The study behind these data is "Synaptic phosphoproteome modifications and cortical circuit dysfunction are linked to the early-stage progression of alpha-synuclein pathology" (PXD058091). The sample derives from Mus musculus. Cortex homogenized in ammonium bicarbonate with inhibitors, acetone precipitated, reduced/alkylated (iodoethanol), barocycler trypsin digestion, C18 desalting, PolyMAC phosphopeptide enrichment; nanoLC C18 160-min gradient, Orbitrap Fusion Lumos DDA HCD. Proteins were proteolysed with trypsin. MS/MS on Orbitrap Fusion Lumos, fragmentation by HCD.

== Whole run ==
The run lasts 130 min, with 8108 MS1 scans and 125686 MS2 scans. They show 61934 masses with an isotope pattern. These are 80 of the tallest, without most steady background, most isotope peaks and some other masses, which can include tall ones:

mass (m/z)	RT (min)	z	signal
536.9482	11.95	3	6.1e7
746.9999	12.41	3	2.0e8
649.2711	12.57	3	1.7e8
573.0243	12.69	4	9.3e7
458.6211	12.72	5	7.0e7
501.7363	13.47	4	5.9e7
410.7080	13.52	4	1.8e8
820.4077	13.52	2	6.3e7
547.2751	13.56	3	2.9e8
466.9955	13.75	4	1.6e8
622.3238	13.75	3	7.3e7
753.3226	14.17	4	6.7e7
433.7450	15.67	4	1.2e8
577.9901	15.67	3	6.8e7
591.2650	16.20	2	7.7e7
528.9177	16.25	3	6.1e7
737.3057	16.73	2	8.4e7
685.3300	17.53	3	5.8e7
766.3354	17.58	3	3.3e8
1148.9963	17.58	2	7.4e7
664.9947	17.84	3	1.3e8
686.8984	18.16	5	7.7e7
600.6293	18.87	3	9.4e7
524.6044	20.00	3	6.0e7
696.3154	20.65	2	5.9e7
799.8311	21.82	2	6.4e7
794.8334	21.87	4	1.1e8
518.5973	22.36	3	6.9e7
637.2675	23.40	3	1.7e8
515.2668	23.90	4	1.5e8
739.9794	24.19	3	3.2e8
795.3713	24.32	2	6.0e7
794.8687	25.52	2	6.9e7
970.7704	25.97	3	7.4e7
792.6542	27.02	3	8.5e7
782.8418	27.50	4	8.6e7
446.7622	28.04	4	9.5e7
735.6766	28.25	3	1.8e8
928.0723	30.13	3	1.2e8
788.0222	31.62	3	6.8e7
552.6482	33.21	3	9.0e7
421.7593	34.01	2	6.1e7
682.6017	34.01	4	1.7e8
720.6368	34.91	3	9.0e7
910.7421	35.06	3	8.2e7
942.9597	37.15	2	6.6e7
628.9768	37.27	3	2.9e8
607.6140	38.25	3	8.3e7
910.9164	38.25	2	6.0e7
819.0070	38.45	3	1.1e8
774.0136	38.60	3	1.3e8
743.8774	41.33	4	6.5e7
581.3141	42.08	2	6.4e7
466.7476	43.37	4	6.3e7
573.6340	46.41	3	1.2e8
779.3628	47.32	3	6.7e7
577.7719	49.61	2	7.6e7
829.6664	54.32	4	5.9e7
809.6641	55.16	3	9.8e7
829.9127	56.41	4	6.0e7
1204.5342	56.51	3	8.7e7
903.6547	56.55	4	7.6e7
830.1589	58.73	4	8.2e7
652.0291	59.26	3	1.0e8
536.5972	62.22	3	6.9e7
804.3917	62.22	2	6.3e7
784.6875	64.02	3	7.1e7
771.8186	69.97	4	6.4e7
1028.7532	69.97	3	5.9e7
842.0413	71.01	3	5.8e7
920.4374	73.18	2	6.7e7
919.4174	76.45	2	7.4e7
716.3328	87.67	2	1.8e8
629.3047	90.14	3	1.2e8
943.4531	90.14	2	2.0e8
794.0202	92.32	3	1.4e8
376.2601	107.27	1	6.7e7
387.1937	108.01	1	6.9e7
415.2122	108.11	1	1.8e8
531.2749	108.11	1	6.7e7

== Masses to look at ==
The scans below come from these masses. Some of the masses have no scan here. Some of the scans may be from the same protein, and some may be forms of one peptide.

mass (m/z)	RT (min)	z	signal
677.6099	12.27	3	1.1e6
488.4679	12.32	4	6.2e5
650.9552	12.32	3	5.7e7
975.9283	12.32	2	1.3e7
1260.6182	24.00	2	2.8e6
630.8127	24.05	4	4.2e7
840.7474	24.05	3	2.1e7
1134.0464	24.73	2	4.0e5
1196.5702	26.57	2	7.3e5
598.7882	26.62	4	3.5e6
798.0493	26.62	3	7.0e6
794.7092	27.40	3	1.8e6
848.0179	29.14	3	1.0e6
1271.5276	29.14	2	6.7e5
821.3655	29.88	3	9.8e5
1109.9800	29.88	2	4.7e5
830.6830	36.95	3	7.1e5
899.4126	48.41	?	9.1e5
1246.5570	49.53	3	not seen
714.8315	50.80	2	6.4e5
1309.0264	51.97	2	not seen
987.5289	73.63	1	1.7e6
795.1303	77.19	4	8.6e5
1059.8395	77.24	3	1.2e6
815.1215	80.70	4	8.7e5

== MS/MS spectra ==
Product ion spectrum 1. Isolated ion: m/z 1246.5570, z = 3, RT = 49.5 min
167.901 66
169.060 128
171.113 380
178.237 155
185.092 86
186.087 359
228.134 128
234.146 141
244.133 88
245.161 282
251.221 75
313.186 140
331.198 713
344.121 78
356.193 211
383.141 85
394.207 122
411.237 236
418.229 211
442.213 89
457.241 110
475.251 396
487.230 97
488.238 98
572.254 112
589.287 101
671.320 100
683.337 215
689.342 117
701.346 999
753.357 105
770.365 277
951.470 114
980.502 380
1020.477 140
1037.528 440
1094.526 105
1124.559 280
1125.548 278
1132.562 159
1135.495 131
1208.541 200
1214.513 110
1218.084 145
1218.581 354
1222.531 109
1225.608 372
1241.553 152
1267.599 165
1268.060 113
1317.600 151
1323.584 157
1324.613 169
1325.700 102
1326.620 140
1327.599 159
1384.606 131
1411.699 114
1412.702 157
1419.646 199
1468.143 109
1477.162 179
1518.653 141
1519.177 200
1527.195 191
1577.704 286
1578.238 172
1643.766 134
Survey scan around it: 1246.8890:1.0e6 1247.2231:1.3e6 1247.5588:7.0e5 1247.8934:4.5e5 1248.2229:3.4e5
Fragment assignments: {"234.146": "y2 +SK", "331.198": "y3 +P", "418.229": "y4 +S", "475.251": "y5 +G", "701.346": "y7 +PE", "1135.495": "y11", "1222.531": "y12 +S", "1323.584": "y13 +T", "1468.143": "y28++", "171.113": "b2 +GL", "228.134": "b3 +G", "356.193": "b4 +Q", "487.230": "b5 +M", "313.186": "y3-H2O", "457.241": "y5-H2O", "683.337": "y7-H2O", "770.365": "y8-H3PO4", "980.502": "y10-H3PO4", "1037.528": "y11-H3PO4", "1124.559": "y12-H3PO4", "1225.608": "y13-H3PO4", "1411.699": "y15-H3PO4", "1218.084": "y24-H3PO4++", "671.320": "b7-H2O", "185.092": "int(SP)", "186.087": "int(GQ)", "1218.581": "y24-H3PO4++ isotope", "1412.702": "y15-H3PO4 isotope"}
Peptide: GLGQMTTNADTDGDSYKDKTESVTSGPLS(ph)PEGSPSK
Reliability: confident
Runners-up: none in contention

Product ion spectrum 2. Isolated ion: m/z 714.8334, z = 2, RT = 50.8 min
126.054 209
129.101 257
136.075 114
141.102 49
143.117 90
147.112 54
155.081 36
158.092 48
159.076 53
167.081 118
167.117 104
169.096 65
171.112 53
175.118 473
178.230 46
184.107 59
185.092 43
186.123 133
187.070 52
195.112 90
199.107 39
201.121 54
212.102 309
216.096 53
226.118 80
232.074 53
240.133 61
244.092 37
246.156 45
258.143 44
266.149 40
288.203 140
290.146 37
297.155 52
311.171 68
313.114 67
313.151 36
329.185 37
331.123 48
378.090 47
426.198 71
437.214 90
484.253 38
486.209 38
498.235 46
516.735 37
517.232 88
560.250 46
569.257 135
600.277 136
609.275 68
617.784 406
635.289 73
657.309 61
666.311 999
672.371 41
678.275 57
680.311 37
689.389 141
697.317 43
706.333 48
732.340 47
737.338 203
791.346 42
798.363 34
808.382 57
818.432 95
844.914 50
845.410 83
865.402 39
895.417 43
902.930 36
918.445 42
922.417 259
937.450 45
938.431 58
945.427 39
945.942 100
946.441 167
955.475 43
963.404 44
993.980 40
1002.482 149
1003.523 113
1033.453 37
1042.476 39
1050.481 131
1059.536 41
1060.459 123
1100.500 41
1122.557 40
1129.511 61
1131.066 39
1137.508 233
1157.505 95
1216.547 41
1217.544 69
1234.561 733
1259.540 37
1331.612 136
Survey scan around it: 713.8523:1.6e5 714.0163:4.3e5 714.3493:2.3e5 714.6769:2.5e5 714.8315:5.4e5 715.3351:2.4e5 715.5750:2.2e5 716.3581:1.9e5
Fragment assignments: {"175.118": "y1 +R", "290.146": "y2 +D", "437.214": "y3 +F", "600.277": "y4 +Y", "737.338": "y5 +H", "865.402": "y6 +Q", "922.417": "y7 +G", "1050.481": "y8 +Q", "1137.508": "y9 +S", "569.257": "y9++", "1234.561": "y10 +P", "617.784": "y10++", "1331.612": "y11 +P", "666.311": "y11++", "195.112": "b2 +PP", "158.092": "y1-NH3", "1033.453": "y8-NH3", "516.735": "y8-H2O++", "517.232": "y8-NH3++", "560.250": "y9-H2O++", "1216.547": "y10-H2O", "1217.544": "y10-NH3", "609.275": "y10-NH3++", "657.309": "y11-H2O++", "167.117": "a2", "167.081": "int(PS-H2O)", "185.092": "int(PS)", "216.096": "int(SQ)", "313.151": "int(PSQ)", "486.209": "int(GQHY)", "635.289": "int(PSQGQH)", "136.075": "imm. Y"}
Peptide: PPPSQGQHYFDR
Reliability: confident
Runners-up: none in contention

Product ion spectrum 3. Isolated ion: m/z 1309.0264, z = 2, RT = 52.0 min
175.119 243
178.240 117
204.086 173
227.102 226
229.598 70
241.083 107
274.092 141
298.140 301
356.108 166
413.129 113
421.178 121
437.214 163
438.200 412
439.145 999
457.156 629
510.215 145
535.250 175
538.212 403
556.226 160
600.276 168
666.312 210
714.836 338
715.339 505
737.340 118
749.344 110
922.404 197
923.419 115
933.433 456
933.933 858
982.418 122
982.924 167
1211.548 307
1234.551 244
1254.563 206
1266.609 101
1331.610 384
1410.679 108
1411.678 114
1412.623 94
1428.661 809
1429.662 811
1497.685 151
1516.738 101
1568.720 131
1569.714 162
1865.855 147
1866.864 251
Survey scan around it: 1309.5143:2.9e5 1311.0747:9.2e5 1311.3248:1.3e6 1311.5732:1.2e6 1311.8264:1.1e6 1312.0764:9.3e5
Relative to scan 2, this peptide measures about 1188.39 Da heavier. Shared peaks include that scan's y1, y3, y4, y5, y10, y11 and y11++.
Fragment assignments: {"175.119": "y1 +R", "437.214": "y3 +FD", "600.276": "y4 +Y", "737.340": "y5 +H", "1234.551": "y10", "1331.610": "y11 +P", "666.312": "y11++", "1428.661": "y12 +P", "714.836": "y12++", "982.418": "y17++", "1497.685": "y13-H3PO4", "749.344": "y13-H3PO4++", "1568.720": "y14-H3PO4", "1865.855": "y17-H3PO4", "933.433": "y17-H3PO4++", "241.083": "b2-H3PO4", "356.108": "b3-H3PO4", "457.156": "b4-H3PO4", "556.226": "b5-H3PO4", "227.102": "int(PE)", "298.140": "int(PEA)", "715.339": "y12++ isotope", "933.933": "y17-H3PO4++ isotope", "982.924": "y17++ isotope", "1429.662": "y12 isotope", "1569.714": "y14-H3PO4 isotope", "1866.864": "y17-H3PO4 isotope"}
Peptide: (ac)-S(ph)EDTVPEAAS(ph)PPPSQGQHYFDR
Reliability: probable
Runners-up: none in contention

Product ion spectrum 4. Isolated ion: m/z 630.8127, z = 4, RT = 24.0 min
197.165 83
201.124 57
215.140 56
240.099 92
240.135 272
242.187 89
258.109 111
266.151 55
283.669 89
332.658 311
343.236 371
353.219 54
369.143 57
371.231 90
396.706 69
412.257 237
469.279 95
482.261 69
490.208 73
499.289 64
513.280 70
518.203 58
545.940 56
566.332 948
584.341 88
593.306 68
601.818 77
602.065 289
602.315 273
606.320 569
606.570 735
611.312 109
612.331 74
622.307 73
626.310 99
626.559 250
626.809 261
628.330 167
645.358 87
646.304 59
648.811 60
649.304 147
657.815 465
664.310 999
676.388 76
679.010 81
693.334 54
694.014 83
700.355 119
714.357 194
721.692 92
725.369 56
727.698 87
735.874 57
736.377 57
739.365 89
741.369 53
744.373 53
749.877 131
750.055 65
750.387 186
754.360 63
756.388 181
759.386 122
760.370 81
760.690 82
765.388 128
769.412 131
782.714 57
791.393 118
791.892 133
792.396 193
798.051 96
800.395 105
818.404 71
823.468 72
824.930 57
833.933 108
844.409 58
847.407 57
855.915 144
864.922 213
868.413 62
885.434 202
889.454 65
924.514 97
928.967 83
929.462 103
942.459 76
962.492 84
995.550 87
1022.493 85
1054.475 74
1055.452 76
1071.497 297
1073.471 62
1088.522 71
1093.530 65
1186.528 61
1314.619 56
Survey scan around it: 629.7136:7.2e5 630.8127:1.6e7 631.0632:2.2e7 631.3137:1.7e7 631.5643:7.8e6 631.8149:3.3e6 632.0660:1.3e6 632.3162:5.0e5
Fragment assignments: {"343.236": "y3 +PVK", "664.310": "y6 +PGS(ph)", "332.658": "y6++", "792.396": "y7 +K", "396.706": "y7++", "1022.493": "y9 +TE", "1093.530": "y10 +A", "725.369": "y13++ +KDI", "818.404": "y15++ +GE", "545.940": "y15+++", "798.051": "y21+++", "242.187": "b2 +KL", "371.231": "b3 +E", "499.289": "b4 +Q", "628.330": "b5 +E", "756.388": "b6 +Q", "885.434": "b7 +E", "942.459": "b8 +G", "1071.497": "b9 +E", "1314.619": "b11 +KD", "657.815": "b11++", "714.357": "b12++ +I", "749.877": "b13++ +A", "800.395": "b14++ +T", "864.922": "b15++ +E", "928.967": "b16++ +K", "412.257": "y4-H3PO4", "469.279": "y5-H3PO4", "566.332": "y6-H3PO4", "646.304": "y6-H2O", "283.669": "y6-H3PO4++", "823.468": "y8-H3PO4", "924.514": "y9-H3PO4", "995.550": "y10-H3PO4", "612.331": "y12-H3PO4++", "676.388": "y13-H3PO4++", "769.412": "y15-H3PO4++", "833.933": "y16-H3PO4++", "962.492": "y18-H3PO4++", "353.219": "b3-H2O", "482.261": "b4-NH3", "611.312": "b5-NH3", "739.365": "b6-NH3", "868.413": "b7-NH3", "1054.475": "b9-NH3", "648.811": "b11-H2O++", "649.304": "b11-NH3++", "741.369": "b13-NH3++", "791.393": "b14-H2O++", "791.892": "b14-NH3++", "855.915": "b15-H2O++", "606.320": "p-H3PO4++++", "626.310": "p-H2O++++", "626.559": "p-NH3++++", "240.099": "int(EQ-H2O)", "258.109": "int(EQ)", "518.203": "int(PGS(ph)PV)", "606.570": "p-H3PO4++++ isotope", "626.809": "p-NH3++++ isotope", "929.462": "b16++ isotope"}
Peptide: KLEQEQEGEKDIATEKPGS(ph)PVK
Reliability: confident
Runners-up: none in contention

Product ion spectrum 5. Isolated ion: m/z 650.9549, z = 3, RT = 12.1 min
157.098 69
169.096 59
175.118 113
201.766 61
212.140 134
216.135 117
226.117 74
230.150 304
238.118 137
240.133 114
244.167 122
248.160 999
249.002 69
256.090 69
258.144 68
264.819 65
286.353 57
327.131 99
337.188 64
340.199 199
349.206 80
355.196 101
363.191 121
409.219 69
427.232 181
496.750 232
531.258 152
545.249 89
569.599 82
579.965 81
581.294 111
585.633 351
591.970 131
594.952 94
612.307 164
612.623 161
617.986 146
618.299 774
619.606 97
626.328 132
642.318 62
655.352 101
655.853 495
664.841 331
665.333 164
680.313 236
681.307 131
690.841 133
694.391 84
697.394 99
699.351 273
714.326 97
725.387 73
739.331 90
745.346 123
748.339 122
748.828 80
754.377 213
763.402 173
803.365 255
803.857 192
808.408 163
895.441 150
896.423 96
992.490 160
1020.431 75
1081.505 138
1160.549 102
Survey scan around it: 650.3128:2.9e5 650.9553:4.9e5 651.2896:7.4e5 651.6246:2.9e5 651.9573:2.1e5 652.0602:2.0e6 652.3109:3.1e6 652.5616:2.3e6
Fragment assignments: {"248.160": "y2 +TK", "363.191": "y3 +D", "680.313": "y6 +TSE", "808.408": "y7 +K", "895.441": "y8 +S", "992.490": "y9 +P", "496.750": "y9++", "230.150": "y2-H2O", "531.258": "y10-H3PO4++", "664.841": "y13-H3PO4++", "748.339": "y14-H3PO4++", "340.199": "b4-H2O", "427.232": "b5-H3PO4", "694.391": "b8-H3PO4", "803.365": "b16-H3PO4++", "618.299": "p-H3PO4+++", "169.096": "int(PA)", "216.135": "int(SK)"}
Peptide: AGTKS(ph)PAVS(ph)PSKTSEDTK
Reliability: confident
Runners-up: none in contention

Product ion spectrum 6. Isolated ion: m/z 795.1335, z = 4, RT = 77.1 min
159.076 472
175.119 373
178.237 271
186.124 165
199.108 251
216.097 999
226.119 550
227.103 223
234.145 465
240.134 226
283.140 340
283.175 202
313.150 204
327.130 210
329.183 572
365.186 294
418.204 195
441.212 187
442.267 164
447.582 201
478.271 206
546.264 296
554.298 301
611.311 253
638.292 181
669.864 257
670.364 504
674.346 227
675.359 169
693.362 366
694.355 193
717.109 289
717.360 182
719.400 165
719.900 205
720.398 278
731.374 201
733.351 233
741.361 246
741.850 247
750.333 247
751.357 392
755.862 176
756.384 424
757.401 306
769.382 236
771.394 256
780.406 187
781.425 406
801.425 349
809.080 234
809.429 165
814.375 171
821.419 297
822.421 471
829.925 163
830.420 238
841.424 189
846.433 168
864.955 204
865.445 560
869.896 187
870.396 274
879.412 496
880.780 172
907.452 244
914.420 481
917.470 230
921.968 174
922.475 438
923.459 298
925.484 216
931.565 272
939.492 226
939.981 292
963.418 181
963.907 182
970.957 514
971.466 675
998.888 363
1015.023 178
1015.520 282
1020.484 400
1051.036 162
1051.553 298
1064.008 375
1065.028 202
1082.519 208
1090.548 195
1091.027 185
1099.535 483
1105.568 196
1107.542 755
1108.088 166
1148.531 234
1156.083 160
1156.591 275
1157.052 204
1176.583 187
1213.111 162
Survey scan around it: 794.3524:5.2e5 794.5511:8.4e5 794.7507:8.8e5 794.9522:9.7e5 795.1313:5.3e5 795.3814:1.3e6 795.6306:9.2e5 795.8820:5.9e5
Fragment assignments: {"234.145": "y2 +SK", "365.186": "y3 +M", "478.271": "y4 +L", "693.362": "y6 +SQ", "923.459": "y8 +TE", "1107.542": "y10 +PS", "963.418": "y16++", "1148.531": "y20++", "741.361": "y26++++", "159.076": "b2 +SA", "216.097": "b3 +G", "313.150": "b4 +P", "441.212": "b5 +Q", "769.382": "b8 +SQL", "675.359": "y6-H2O", "750.333": "y13-H3PO4++", "814.375": "y14-H3PO4++", "914.420": "y16-H3PO4++", "970.957": "y17-H3PO4++", "1020.484": "y18-H3PO4++", "1064.008": "y19-H3PO4++", "1099.535": "y20-H3PO4++", "1156.083": "y21-H3PO4++", "638.292": "b7-H2O", "865.445": "b9-NH3", "226.119": "int(AGP)", "283.140": "int(GPQ)", "329.183": "int(SQL)", "442.267": "int(SQLL)", "554.298": "int(PQSQL)", "971.466": "y17-H3PO4++ isotope", "1156.591": "y21-H3PO4++ isotope"}
Peptide: SAGPQSQLLASVIAEKS(ph)RS(ph)PSTESQLMSK
Reliability: probable
Runners-up: SAGPQSQLLASVIAEKSRS(ph)PS(ph)TESQLMSK (unlikely)
The doubt is over which residue is modified.

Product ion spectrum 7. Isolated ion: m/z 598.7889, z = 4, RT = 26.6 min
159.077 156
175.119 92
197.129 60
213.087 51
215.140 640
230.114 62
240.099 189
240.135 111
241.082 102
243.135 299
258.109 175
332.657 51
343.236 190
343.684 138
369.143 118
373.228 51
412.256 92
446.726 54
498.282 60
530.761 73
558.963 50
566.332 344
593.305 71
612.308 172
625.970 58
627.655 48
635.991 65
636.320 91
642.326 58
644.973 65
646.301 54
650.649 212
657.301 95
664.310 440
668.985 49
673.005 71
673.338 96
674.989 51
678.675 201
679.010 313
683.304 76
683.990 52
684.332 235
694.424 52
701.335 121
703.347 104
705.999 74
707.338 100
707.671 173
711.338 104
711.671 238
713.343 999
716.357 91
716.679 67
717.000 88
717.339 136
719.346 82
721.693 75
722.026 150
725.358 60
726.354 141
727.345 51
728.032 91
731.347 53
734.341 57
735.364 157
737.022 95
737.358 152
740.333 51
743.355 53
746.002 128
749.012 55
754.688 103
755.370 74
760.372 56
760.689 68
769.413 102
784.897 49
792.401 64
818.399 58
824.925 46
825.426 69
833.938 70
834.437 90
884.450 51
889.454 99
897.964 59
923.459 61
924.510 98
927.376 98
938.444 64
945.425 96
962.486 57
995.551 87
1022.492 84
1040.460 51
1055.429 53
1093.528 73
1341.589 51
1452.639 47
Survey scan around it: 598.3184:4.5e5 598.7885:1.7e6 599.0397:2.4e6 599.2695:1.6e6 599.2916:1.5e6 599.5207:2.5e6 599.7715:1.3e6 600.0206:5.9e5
Compared with scan 4, this peptide measures about 128.10 Da lighter. The peaks in common include that scan's y3, y6, y6++, y7, y9, y10 and y15++. Moved by the same mass: that scan's b3 to 243.135 (b2 here).
Fragment assignments: {"343.236": "y3 +PVK", "664.310": "y6 +PGS(ph)", "332.657": "y6++", "792.401": "y7 +K", "1022.492": "y9 +TE", "1093.528": "y10 +A", "818.399": "y15++", "717.339": "y19+++", "243.135": "b2 +LE", "412.256": "y4-H3PO4", "566.332": "y6-H3PO4", "646.301": "y6-H2O", "694.424": "y7-H3PO4", "924.510": "y9-H3PO4", "995.551": "y10-H3PO4", "498.282": "y10-H3PO4++", "716.357": "y13-H2O++", "769.413": "y15-H3PO4++", "833.938": "y16-H3PO4++", "897.964": "y17-H3PO4++", "938.444": "y17-NH3++", "962.486": "y18-H3PO4++", "727.345": "b13-H2O++", "215.140": "a2", "834.437": "y16-H3PO4++ isotope"}
Peptide: LEQEQEGEKDIATEKPGS(ph)PVK
Reliability: confident
Runners-up: none in contention

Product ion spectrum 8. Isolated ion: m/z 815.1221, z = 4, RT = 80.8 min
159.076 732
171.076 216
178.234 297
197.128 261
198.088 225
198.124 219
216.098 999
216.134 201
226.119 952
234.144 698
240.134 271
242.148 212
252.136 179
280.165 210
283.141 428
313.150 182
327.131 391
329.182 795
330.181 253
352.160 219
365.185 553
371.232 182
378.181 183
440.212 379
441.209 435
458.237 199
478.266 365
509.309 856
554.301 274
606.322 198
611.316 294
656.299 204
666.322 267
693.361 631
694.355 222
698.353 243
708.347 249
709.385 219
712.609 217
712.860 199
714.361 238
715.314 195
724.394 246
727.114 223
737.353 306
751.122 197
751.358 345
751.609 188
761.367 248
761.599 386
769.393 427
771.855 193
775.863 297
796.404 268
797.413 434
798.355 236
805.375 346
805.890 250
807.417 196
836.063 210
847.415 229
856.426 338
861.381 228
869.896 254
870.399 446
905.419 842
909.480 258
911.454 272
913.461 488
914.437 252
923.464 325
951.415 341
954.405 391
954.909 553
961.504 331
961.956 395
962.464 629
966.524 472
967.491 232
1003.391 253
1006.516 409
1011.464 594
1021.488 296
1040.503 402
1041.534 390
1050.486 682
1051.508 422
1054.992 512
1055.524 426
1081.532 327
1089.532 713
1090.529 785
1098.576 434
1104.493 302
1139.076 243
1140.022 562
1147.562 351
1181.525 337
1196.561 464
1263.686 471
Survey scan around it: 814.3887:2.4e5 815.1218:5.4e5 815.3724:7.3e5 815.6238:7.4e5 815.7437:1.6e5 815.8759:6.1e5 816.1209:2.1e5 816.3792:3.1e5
Relative to scan 6, the neutral mass is about 79.95 Da heavier. Recurring here: that scan's b2, b3, b4, b5, y2, y3, y4 and y6. Shifted by that mass, divided by the ion's charge: that scan's y16++ to 1003.391.
Fragment assignments: {"234.144": "y2 +SK", "365.185": "y3 +M", "478.266": "y4 +L", "606.322": "y5 +Q", "693.361": "y6 +S", "1003.391": "y16++", "159.076": "b2 +SA", "216.098": "b3 +G", "313.150": "b4 +P", "441.209": "b5 +Q", "656.299": "b7 +SQ", "216.134": "y2-H2O", "805.375": "y7-NH3", "1089.532": "y10-H3PO4", "954.405": "y16-H3PO4++", "198.088": "b3-H2O", "226.119": "int(AGP)", "283.141": "int(GPQ)", "329.182": "int(SQL)", "371.232": "int(LASV)", "954.909": "y16-H3PO4++ isotope", "1090.529": "y10-H3PO4 isotope"}
Peptide: SAGPQSQLLASVIAEKS(ph)RS(ph)PS(ph)TESQLMSK
Reliability: likely
Runners-up: SAGPQSQLLASVIAEKS(ph)RS(ph)PST(ph)ESQLMSK (unlikely)
The doubt is over which residue is modified.

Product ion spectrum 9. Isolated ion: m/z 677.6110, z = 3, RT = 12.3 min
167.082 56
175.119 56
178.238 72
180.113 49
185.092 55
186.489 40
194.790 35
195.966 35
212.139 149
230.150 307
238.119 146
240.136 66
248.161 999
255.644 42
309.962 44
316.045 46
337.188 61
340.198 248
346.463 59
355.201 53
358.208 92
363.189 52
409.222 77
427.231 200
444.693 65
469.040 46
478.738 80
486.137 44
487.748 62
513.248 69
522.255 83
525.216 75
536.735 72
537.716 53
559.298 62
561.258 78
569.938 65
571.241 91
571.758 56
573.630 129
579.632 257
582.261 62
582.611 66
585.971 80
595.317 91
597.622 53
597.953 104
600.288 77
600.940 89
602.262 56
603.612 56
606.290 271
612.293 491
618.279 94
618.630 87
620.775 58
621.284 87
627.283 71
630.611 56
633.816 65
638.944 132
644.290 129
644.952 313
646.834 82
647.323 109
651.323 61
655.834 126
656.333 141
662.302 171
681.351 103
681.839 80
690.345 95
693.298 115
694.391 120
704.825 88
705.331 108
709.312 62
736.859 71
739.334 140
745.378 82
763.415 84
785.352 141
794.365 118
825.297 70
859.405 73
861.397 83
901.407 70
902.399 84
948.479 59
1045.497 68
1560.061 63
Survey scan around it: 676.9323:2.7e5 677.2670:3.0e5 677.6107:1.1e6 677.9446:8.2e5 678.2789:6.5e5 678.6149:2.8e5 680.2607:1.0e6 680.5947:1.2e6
Against scan 5, this peptide measures about 79.97 Da heavier. Recurring here: scan 5's y2 and y3. Shifted by that mass, divided by the ion's charge: that scan's y9++ to 536.735.
Fragment assignments: {"248.161": "y2 +TK", "363.189": "y3 +D", "444.693": "y7++", "536.735": "y9++ +PS", "358.208": "b4", "525.216": "b5 +S(ph)", "693.298": "b7 +PA", "230.150": "y2-H2O", "561.258": "y5-H3PO4", "662.302": "y6-H3PO4", "487.748": "y9-H3PO4++", "571.241": "y10-H3PO4++", "620.775": "y11-H3PO4++", "704.825": "y13-H3PO4++", "340.198": "b4-H2O", "427.231": "b5-H3PO4", "595.317": "b7-H3PO4", "694.391": "b8-H3PO4", "861.397": "b9-H3PO4", "627.283": "b12-H2O++", "644.952": "p-H3PO4+++", "705.331": "y13-H3PO4++ isotope"}
Peptide: AGTKS(ph)PAVS(ph)PSKTS(ph)EDTK
Reliability: likely
Runners-up: AGTKS(ph)PAVS(ph)PSKT(ph)SEDTK (unlikely); AGT(ph)KSPAVS(ph)PSKTS(ph)EDTK (unlikely)
The doubt is over which residue is modified.

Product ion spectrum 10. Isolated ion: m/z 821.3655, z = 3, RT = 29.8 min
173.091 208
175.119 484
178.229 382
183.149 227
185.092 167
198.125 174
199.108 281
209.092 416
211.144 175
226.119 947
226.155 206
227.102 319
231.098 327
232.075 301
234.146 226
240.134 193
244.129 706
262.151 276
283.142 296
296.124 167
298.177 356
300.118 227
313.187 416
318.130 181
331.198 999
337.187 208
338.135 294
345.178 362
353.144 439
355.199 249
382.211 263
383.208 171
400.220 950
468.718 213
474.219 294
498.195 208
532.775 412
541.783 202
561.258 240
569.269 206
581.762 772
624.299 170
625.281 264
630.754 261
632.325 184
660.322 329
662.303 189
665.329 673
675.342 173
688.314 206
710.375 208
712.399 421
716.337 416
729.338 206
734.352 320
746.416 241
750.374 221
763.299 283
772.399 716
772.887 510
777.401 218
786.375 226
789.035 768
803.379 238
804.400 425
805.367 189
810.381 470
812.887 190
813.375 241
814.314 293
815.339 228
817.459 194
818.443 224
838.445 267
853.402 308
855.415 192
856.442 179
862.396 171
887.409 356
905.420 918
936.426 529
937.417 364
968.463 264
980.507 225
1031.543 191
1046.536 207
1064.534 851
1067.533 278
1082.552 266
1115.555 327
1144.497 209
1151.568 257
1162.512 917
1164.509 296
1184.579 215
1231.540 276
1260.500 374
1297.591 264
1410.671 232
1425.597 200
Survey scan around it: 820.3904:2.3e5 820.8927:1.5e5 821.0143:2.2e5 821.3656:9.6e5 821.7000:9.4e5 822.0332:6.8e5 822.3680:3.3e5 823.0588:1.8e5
Fragment assignments: {"234.146": "y2 +SK", "331.198": "y3 +P", "498.195": "y4 +S(ph)", "810.381": "y7 +PSK", "1260.500": "y11", "630.754": "y11++", "244.129": "b2 +DK", "345.178": "b3 +T", "173.091": "b3++", "474.219": "b4 +E", "561.258": "b5 +S", "660.322": "b6 +V", "905.420": "b9 +TSG", "1115.555": "b11 +PL", "313.187": "y3-H2O", "400.220": "y4-H3PO4", "712.399": "y7-H3PO4", "936.426": "y9-H3PO4", "468.718": "y9-H3PO4++", "1162.512": "y11-H3PO4", "581.762": "y11-H3PO4++", "625.281": "y12-H3PO4++", "226.119": "b2-H2O", "227.102": "b2-NH3", "887.409": "b9-H2O", "1184.579": "b12-H2O", "1410.671": "b14-H2O", "734.352": "b15-H2O++", "632.325": "a6", "1231.540": "p++", "298.177": "int(PLS)", "300.118": "int(TES-H2O)", "318.130": "int(TES)", "355.199": "int(SGPL)"}
Peptide: DKTESVTSGPLSPEGS(ph)PSKS(ph)PSK
Reliability: probable
Runners-up: none in contention

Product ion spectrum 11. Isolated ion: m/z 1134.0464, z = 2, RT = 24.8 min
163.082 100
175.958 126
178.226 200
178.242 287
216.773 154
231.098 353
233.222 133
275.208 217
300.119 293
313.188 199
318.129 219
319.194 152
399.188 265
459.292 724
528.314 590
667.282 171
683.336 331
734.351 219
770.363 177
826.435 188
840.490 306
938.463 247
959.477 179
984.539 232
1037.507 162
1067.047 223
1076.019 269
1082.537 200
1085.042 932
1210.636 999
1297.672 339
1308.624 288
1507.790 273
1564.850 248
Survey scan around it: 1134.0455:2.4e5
Fragment assignments: {"275.208": "y2 +KK", "459.292": "y4 +PS", "938.463": "y8", "1082.537": "y10 +GS", "1308.624": "y12 +PE", "231.098": "b2 +TE", "318.129": "b3 +S", "959.477": "b10", "528.314": "y5-H3PO4", "840.490": "y8-H3PO4", "984.539": "y10-H3PO4", "1210.636": "y12-H3PO4", "1297.672": "y13-H3PO4", "1507.790": "y15-H3PO4", "1564.850": "y16-H3PO4", "826.435": "y17-H3PO4++", "300.119": "b3-H2O", "399.188": "b4-H2O", "1085.042": "p-H3PO4++", "313.188": "int(PSK)"}
Peptide: TESVTSGPLSPEGSPSKS(ph)PSKK
Reliability: probable
Runners-up: none in contention

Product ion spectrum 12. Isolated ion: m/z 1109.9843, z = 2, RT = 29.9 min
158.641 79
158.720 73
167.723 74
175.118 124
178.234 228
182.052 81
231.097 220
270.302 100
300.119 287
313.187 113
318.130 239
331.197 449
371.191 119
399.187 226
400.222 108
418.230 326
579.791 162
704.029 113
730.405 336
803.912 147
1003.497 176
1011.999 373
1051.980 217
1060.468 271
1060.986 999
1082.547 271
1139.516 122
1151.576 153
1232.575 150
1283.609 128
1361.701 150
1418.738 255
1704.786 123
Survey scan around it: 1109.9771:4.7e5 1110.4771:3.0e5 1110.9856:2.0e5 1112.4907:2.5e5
Relative to scan 10, this peptide measures about 243.12 Da lighter. Recurring here: scan 10's y3. Shifted by that mass: that scan's b4 to 231.097 (b2 here), b5 to 318.130 (b3 here).
Fragment assignments: {"331.197": "y3 +PSK", "418.230": "y4 +S", "730.405": "y7 +PSK", "231.097": "b2 +TE", "318.130": "b3 +S", "313.187": "y3-H2O", "400.222": "y4-H2O", "1082.547": "y11-H3PO4", "1704.786": "y17-H3PO4", "300.119": "b3-H2O", "399.187": "b4-H2O", "1060.986": "p-H3PO4++"}
Peptide: TESVTSGPLS(ph)PEGS(ph)PSKSPSK
Reliability: possible
Runners-up: TESVTS(ph)GPLSPEGS(ph)PSKSPSK (unlikely); TESVT(ph)SGPLSPEGS(ph)PSKSPSK (unlikely)
The doubt is over which residue is modified.

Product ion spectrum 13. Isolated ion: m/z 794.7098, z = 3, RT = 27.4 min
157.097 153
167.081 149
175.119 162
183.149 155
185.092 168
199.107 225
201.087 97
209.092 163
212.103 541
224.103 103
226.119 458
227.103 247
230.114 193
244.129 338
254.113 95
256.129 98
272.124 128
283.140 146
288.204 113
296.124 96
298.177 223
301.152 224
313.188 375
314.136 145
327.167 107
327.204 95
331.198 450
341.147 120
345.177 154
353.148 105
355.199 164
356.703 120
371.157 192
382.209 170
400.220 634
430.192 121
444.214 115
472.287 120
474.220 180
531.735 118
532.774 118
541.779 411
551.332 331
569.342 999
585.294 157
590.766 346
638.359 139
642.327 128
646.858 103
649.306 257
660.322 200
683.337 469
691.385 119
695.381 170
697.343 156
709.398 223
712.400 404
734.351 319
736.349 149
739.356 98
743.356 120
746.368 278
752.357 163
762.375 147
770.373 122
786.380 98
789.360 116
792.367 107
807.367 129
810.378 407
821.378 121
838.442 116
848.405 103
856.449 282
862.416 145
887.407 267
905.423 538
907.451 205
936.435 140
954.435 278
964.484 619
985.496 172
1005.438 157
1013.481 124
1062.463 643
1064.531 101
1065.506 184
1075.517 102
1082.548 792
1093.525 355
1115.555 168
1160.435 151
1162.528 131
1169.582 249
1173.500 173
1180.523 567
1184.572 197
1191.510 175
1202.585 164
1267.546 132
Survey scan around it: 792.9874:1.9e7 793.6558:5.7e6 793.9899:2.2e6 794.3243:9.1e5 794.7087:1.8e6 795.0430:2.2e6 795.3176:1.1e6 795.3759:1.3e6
Compared with scan 10, this peptide measures about 79.97 Da lighter. Shared peaks include scan 10's b2, b3, b4, b6, b9, b11, y3 and y7. Shifted by that mass, divided by the ion's charge: scan 10's y11 to 1180.523, y11++ to 590.766.
Fragment assignments: {"331.198": "y3 +PSK", "810.378": "y7", "954.435": "y9 +GS", "1180.523": "y11 +PE", "590.766": "y11++", "1267.546": "y12 +S", "739.356": "y14++ +PL", "244.129": "b2 +DK", "345.177": "b3 +T", "474.220": "b4 +E", "660.322": "b6 +SV", "848.405": "b8 +TS", "905.423": "b9 +G", "1115.555": "b11 +PL", "1202.585": "b12 +S", "743.356": "b15++ +PEG", "313.188": "y3-H2O", "157.097": "y3-H2O++", "400.220": "y4-H3PO4", "712.400": "y7-H3PO4", "792.367": "y7-H2O", "356.703": "y7-H3PO4++", "856.449": "y9-H3PO4", "985.496": "y10-H3PO4", "1082.548": "y11-H3PO4", "1162.528": "y11-H2O", "541.779": "y11-H3PO4++", "1169.582": "y12-H3PO4", "585.294": "y12-H3PO4++", "226.119": "b2-H2O", "227.103": "b2-NH3", "327.167": "b3-H2O", "272.124": "b5-H2O++", "887.407": "b9-H2O", "444.214": "b9-H2O++", "1184.572": "b12-H2O", "734.351": "b15-H2O++", "167.081": "int(SP-H2O)", "185.092": "int(SP)", "296.124": "int(SPE-H2O)", "298.177": "int(PLS)", "314.136": "int(SPE)", "355.199": "int(SGPL)", "371.157": "int(SPEG)"}
Peptide: DKTESVTSGPLSPEGSPSKS(ph)PSK
Reliability: probable
Runners-up: DKTESVTSGPLSPEGSPSKSPS(ph)K (unlikely)
The doubt is over which residue is modified.

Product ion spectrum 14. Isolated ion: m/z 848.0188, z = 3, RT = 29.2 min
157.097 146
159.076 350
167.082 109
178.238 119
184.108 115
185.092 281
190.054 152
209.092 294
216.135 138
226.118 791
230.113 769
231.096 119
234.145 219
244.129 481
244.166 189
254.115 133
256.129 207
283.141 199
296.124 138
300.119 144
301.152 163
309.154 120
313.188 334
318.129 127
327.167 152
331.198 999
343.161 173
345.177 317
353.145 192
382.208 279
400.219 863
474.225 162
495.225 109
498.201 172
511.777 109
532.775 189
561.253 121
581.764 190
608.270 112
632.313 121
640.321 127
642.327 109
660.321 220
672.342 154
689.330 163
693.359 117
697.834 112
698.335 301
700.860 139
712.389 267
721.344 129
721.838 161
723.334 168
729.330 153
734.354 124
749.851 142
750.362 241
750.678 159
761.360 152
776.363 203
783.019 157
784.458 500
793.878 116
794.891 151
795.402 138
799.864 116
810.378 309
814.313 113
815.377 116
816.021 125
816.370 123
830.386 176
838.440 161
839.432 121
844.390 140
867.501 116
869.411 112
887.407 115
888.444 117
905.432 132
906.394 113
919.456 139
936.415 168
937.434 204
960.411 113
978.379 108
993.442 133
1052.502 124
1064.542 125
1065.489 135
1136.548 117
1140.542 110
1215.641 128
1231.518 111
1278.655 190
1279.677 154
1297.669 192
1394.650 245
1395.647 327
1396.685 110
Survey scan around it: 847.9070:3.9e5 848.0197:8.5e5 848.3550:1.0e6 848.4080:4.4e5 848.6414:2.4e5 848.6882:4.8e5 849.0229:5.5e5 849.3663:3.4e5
Compared with scan 10, the neutral mass is about 79.96 Da heavier. Recurring here: scan 10's b4, b5, b6, b9, y2, y3, y4 and y7.
Fragment assignments: {"234.145": "y2 +SK", "331.198": "y3 +P", "498.201": "y4 +S(ph)", "810.378": "y7 +PSK", "244.129": "b2 +DK", "345.177": "b3 +T", "474.225": "b4 +E", "561.253": "b5 +S", "660.321": "b6 +V", "905.432": "b9 +TSG", "313.188": "y3-H2O", "157.097": "y3-H2O++", "400.219": "y4-H3PO4", "936.415": "y9-H3PO4", "581.764": "y11-H3PO4++", "226.118": "b2-H2O", "327.167": "b3-H2O", "830.386": "b8-H2O", "887.407": "b9-H2O", "734.354": "b15-H3PO4++", "216.135": "a2", "300.119": "int(TES-H2O)", "318.129": "int(TES)", "343.161": "int(TSGP)"}
Peptide: DKTESVTSGPLS(ph)PEGS(ph)PSKS(ph)PSK
Reliability: probable
Runners-up: none in contention

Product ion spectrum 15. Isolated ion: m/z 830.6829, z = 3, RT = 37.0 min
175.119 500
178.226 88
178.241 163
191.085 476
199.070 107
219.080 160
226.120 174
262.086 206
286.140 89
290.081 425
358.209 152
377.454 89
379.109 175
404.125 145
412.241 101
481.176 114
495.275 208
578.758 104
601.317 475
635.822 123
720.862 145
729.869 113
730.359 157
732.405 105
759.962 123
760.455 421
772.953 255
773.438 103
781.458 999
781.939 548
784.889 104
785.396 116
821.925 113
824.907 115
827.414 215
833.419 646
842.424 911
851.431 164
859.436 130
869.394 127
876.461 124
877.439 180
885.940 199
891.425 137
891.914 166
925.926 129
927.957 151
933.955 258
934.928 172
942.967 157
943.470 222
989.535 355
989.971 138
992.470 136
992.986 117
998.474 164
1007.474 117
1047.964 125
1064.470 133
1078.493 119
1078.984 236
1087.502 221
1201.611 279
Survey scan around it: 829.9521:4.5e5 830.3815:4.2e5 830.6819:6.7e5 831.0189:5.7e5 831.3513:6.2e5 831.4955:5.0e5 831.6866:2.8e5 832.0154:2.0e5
Fragment assignments: {"175.119": "y1 +R", "876.461": "y7", "989.535": "y8 +L", "495.275": "y8++", "1201.611": "y10 +PD", "601.317": "y10++", "891.425": "y15++", "934.928": "y16++ +S", "219.080": "b2 +SM", "379.109": "b3 +C(cam)", "859.436": "y7-NH3", "635.822": "y11-H3PO4++", "729.869": "y13-H3PO4++", "842.424": "y15-H3PO4++", "885.940": "y16-H3PO4++", "925.926": "y16-H2O++", "942.967": "y17-H3PO4++", "1007.474": "y18-H3PO4++", "1047.964": "y18-NH3++", "1087.502": "y19-H3PO4++", "191.085": "a2", "404.125": "int(C(cam)EN)", "943.470": "y17-H3PO4++ isotope"}
Peptide: SMC(cam)ENSPQTSS(ph)PDLSSEELRR
Reliability: probable
Runners-up: none in contention

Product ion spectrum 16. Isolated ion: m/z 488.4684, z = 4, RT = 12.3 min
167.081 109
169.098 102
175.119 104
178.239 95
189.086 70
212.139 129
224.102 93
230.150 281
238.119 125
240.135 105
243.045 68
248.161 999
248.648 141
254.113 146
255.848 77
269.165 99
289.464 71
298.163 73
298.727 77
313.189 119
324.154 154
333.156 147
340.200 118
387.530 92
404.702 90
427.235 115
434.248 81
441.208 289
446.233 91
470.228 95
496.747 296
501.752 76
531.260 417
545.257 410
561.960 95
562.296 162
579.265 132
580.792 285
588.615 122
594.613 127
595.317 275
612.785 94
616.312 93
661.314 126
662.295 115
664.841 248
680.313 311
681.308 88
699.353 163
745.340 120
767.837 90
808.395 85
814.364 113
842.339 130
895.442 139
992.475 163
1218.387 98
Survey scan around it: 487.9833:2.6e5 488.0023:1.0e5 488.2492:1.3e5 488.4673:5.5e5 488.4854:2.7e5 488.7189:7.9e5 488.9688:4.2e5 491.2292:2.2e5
Same neutral mass as scan 5, at another charge and at about the same time. The peaks in common include that scan's y2, y6, y7, y8, y9 and y9++.
Fragment assignments: {"248.161": "y2 +TK", "579.265": "y5 +SED", "680.313": "y6 +T", "808.395": "y7 +K", "404.702": "y7++", "895.442": "y8 +S", "992.475": "y9 +P", "496.747": "y9++", "230.150": "y2-H2O", "662.295": "y6-H2O", "531.260": "y10-H3PO4++", "580.792": "y11-H3PO4++", "616.312": "y12-H3PO4++", "664.841": "y13-H3PO4++", "340.200": "b4-H2O", "427.235": "b5-H3PO4", "595.317": "b7-H3PO4", "298.163": "b7-H3PO4++", "169.098": "int(PA)", "189.086": "int(TS)", "313.189": "int(PSK)"}
Peptide: AGTKS(ph)PAVS(ph)PSKTSEDTK
Reliability: likely
Runners-up: AGT(ph)KSPAVS(ph)PSKTSEDTK (unlikely)
The doubt is over which residue is modified.

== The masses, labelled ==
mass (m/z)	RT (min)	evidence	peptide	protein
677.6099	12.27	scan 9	AGTKS(ph)PAVS(ph)PSKTS(ph)EDTK (site uncertain)	Add2
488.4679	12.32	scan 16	AGTKS(ph)PAVS(ph)PSKTSEDTK (site uncertain)	Add2
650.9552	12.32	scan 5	AGTKS(ph)PAVS(ph)PSKTSEDTK	Add2
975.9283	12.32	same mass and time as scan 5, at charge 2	AGTKS(ph)PAVS(ph)PSKTSEDTK	Add2
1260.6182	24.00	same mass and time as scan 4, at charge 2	KLEQEQEGEKDIATEKPGS(ph)PVK	Add2
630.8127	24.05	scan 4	KLEQEQEGEKDIATEKPGS(ph)PVK	Add2
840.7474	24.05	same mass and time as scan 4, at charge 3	KLEQEQEGEKDIATEKPGS(ph)PVK	Add2
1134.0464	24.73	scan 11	TESVTSGPLSPEGSPSKS(ph)PSKK	Add2
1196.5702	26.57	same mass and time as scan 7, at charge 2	LEQEQEGEKDIATEKPGS(ph)PVK	Add2
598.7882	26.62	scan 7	LEQEQEGEKDIATEKPGS(ph)PVK	Add2
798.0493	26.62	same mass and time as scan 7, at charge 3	LEQEQEGEKDIATEKPGS(ph)PVK	Add2
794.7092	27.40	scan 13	DKTESVTSGPLSPEGSPSKS(ph)PSK (site uncertain)	Add2
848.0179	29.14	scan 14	DKTESVTSGPLS(ph)PEGS(ph)PSKS(ph)PSK	Add2
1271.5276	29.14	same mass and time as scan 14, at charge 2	DKTESVTSGPLS(ph)PEGS(ph)PSKS(ph)PSK	Add2
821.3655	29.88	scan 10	DKTESVTSGPLSPEGS(ph)PSKS(ph)PSK	Add2
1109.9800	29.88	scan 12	TESVTSGPLS(ph)PEGS(ph)PSKSPSK (uncertain)	Add2, if the peptide is right
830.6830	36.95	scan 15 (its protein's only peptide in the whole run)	SMC(cam)ENSPQTSS(ph)PDLSSEELRR	Atxn3 (rests on one peptide)
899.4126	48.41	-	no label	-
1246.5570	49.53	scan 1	GLGQMTTNADTDGDSYKDKTESVTSGPLS(ph)PEGSPSK	Add2
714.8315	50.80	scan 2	PPPSQGQHYFDR	Add2
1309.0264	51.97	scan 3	(ac)-S(ph)EDTVPEAAS(ph)PPPSQGQHYFDR	Add2
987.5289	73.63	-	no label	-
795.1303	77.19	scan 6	SAGPQSQLLASVIAEKS(ph)RS(ph)PSTESQLMSK (site uncertain)	Add2
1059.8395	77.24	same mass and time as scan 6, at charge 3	SAGPQSQLLASVIAEKS(ph)RS(ph)PSTESQLMSK (site uncertain)	Add2
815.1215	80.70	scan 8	SAGPQSQLLASVIAEKS(ph)RS(ph)PS(ph)TESQLMSK (uncertain)	Add2, if the peptide is right

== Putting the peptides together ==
- Scans 1, 2, 3, 4, 5, 6, 7, 9, 10, 11, 13, 14 and 16: 9 peptides of Beta-adducin (Add2, Q9QYB8). These scans cover residues 2-23, 512-540, 576-597, 610-627 and 664-704 of its 725 residues. Scans 8 and 12 may belong here too.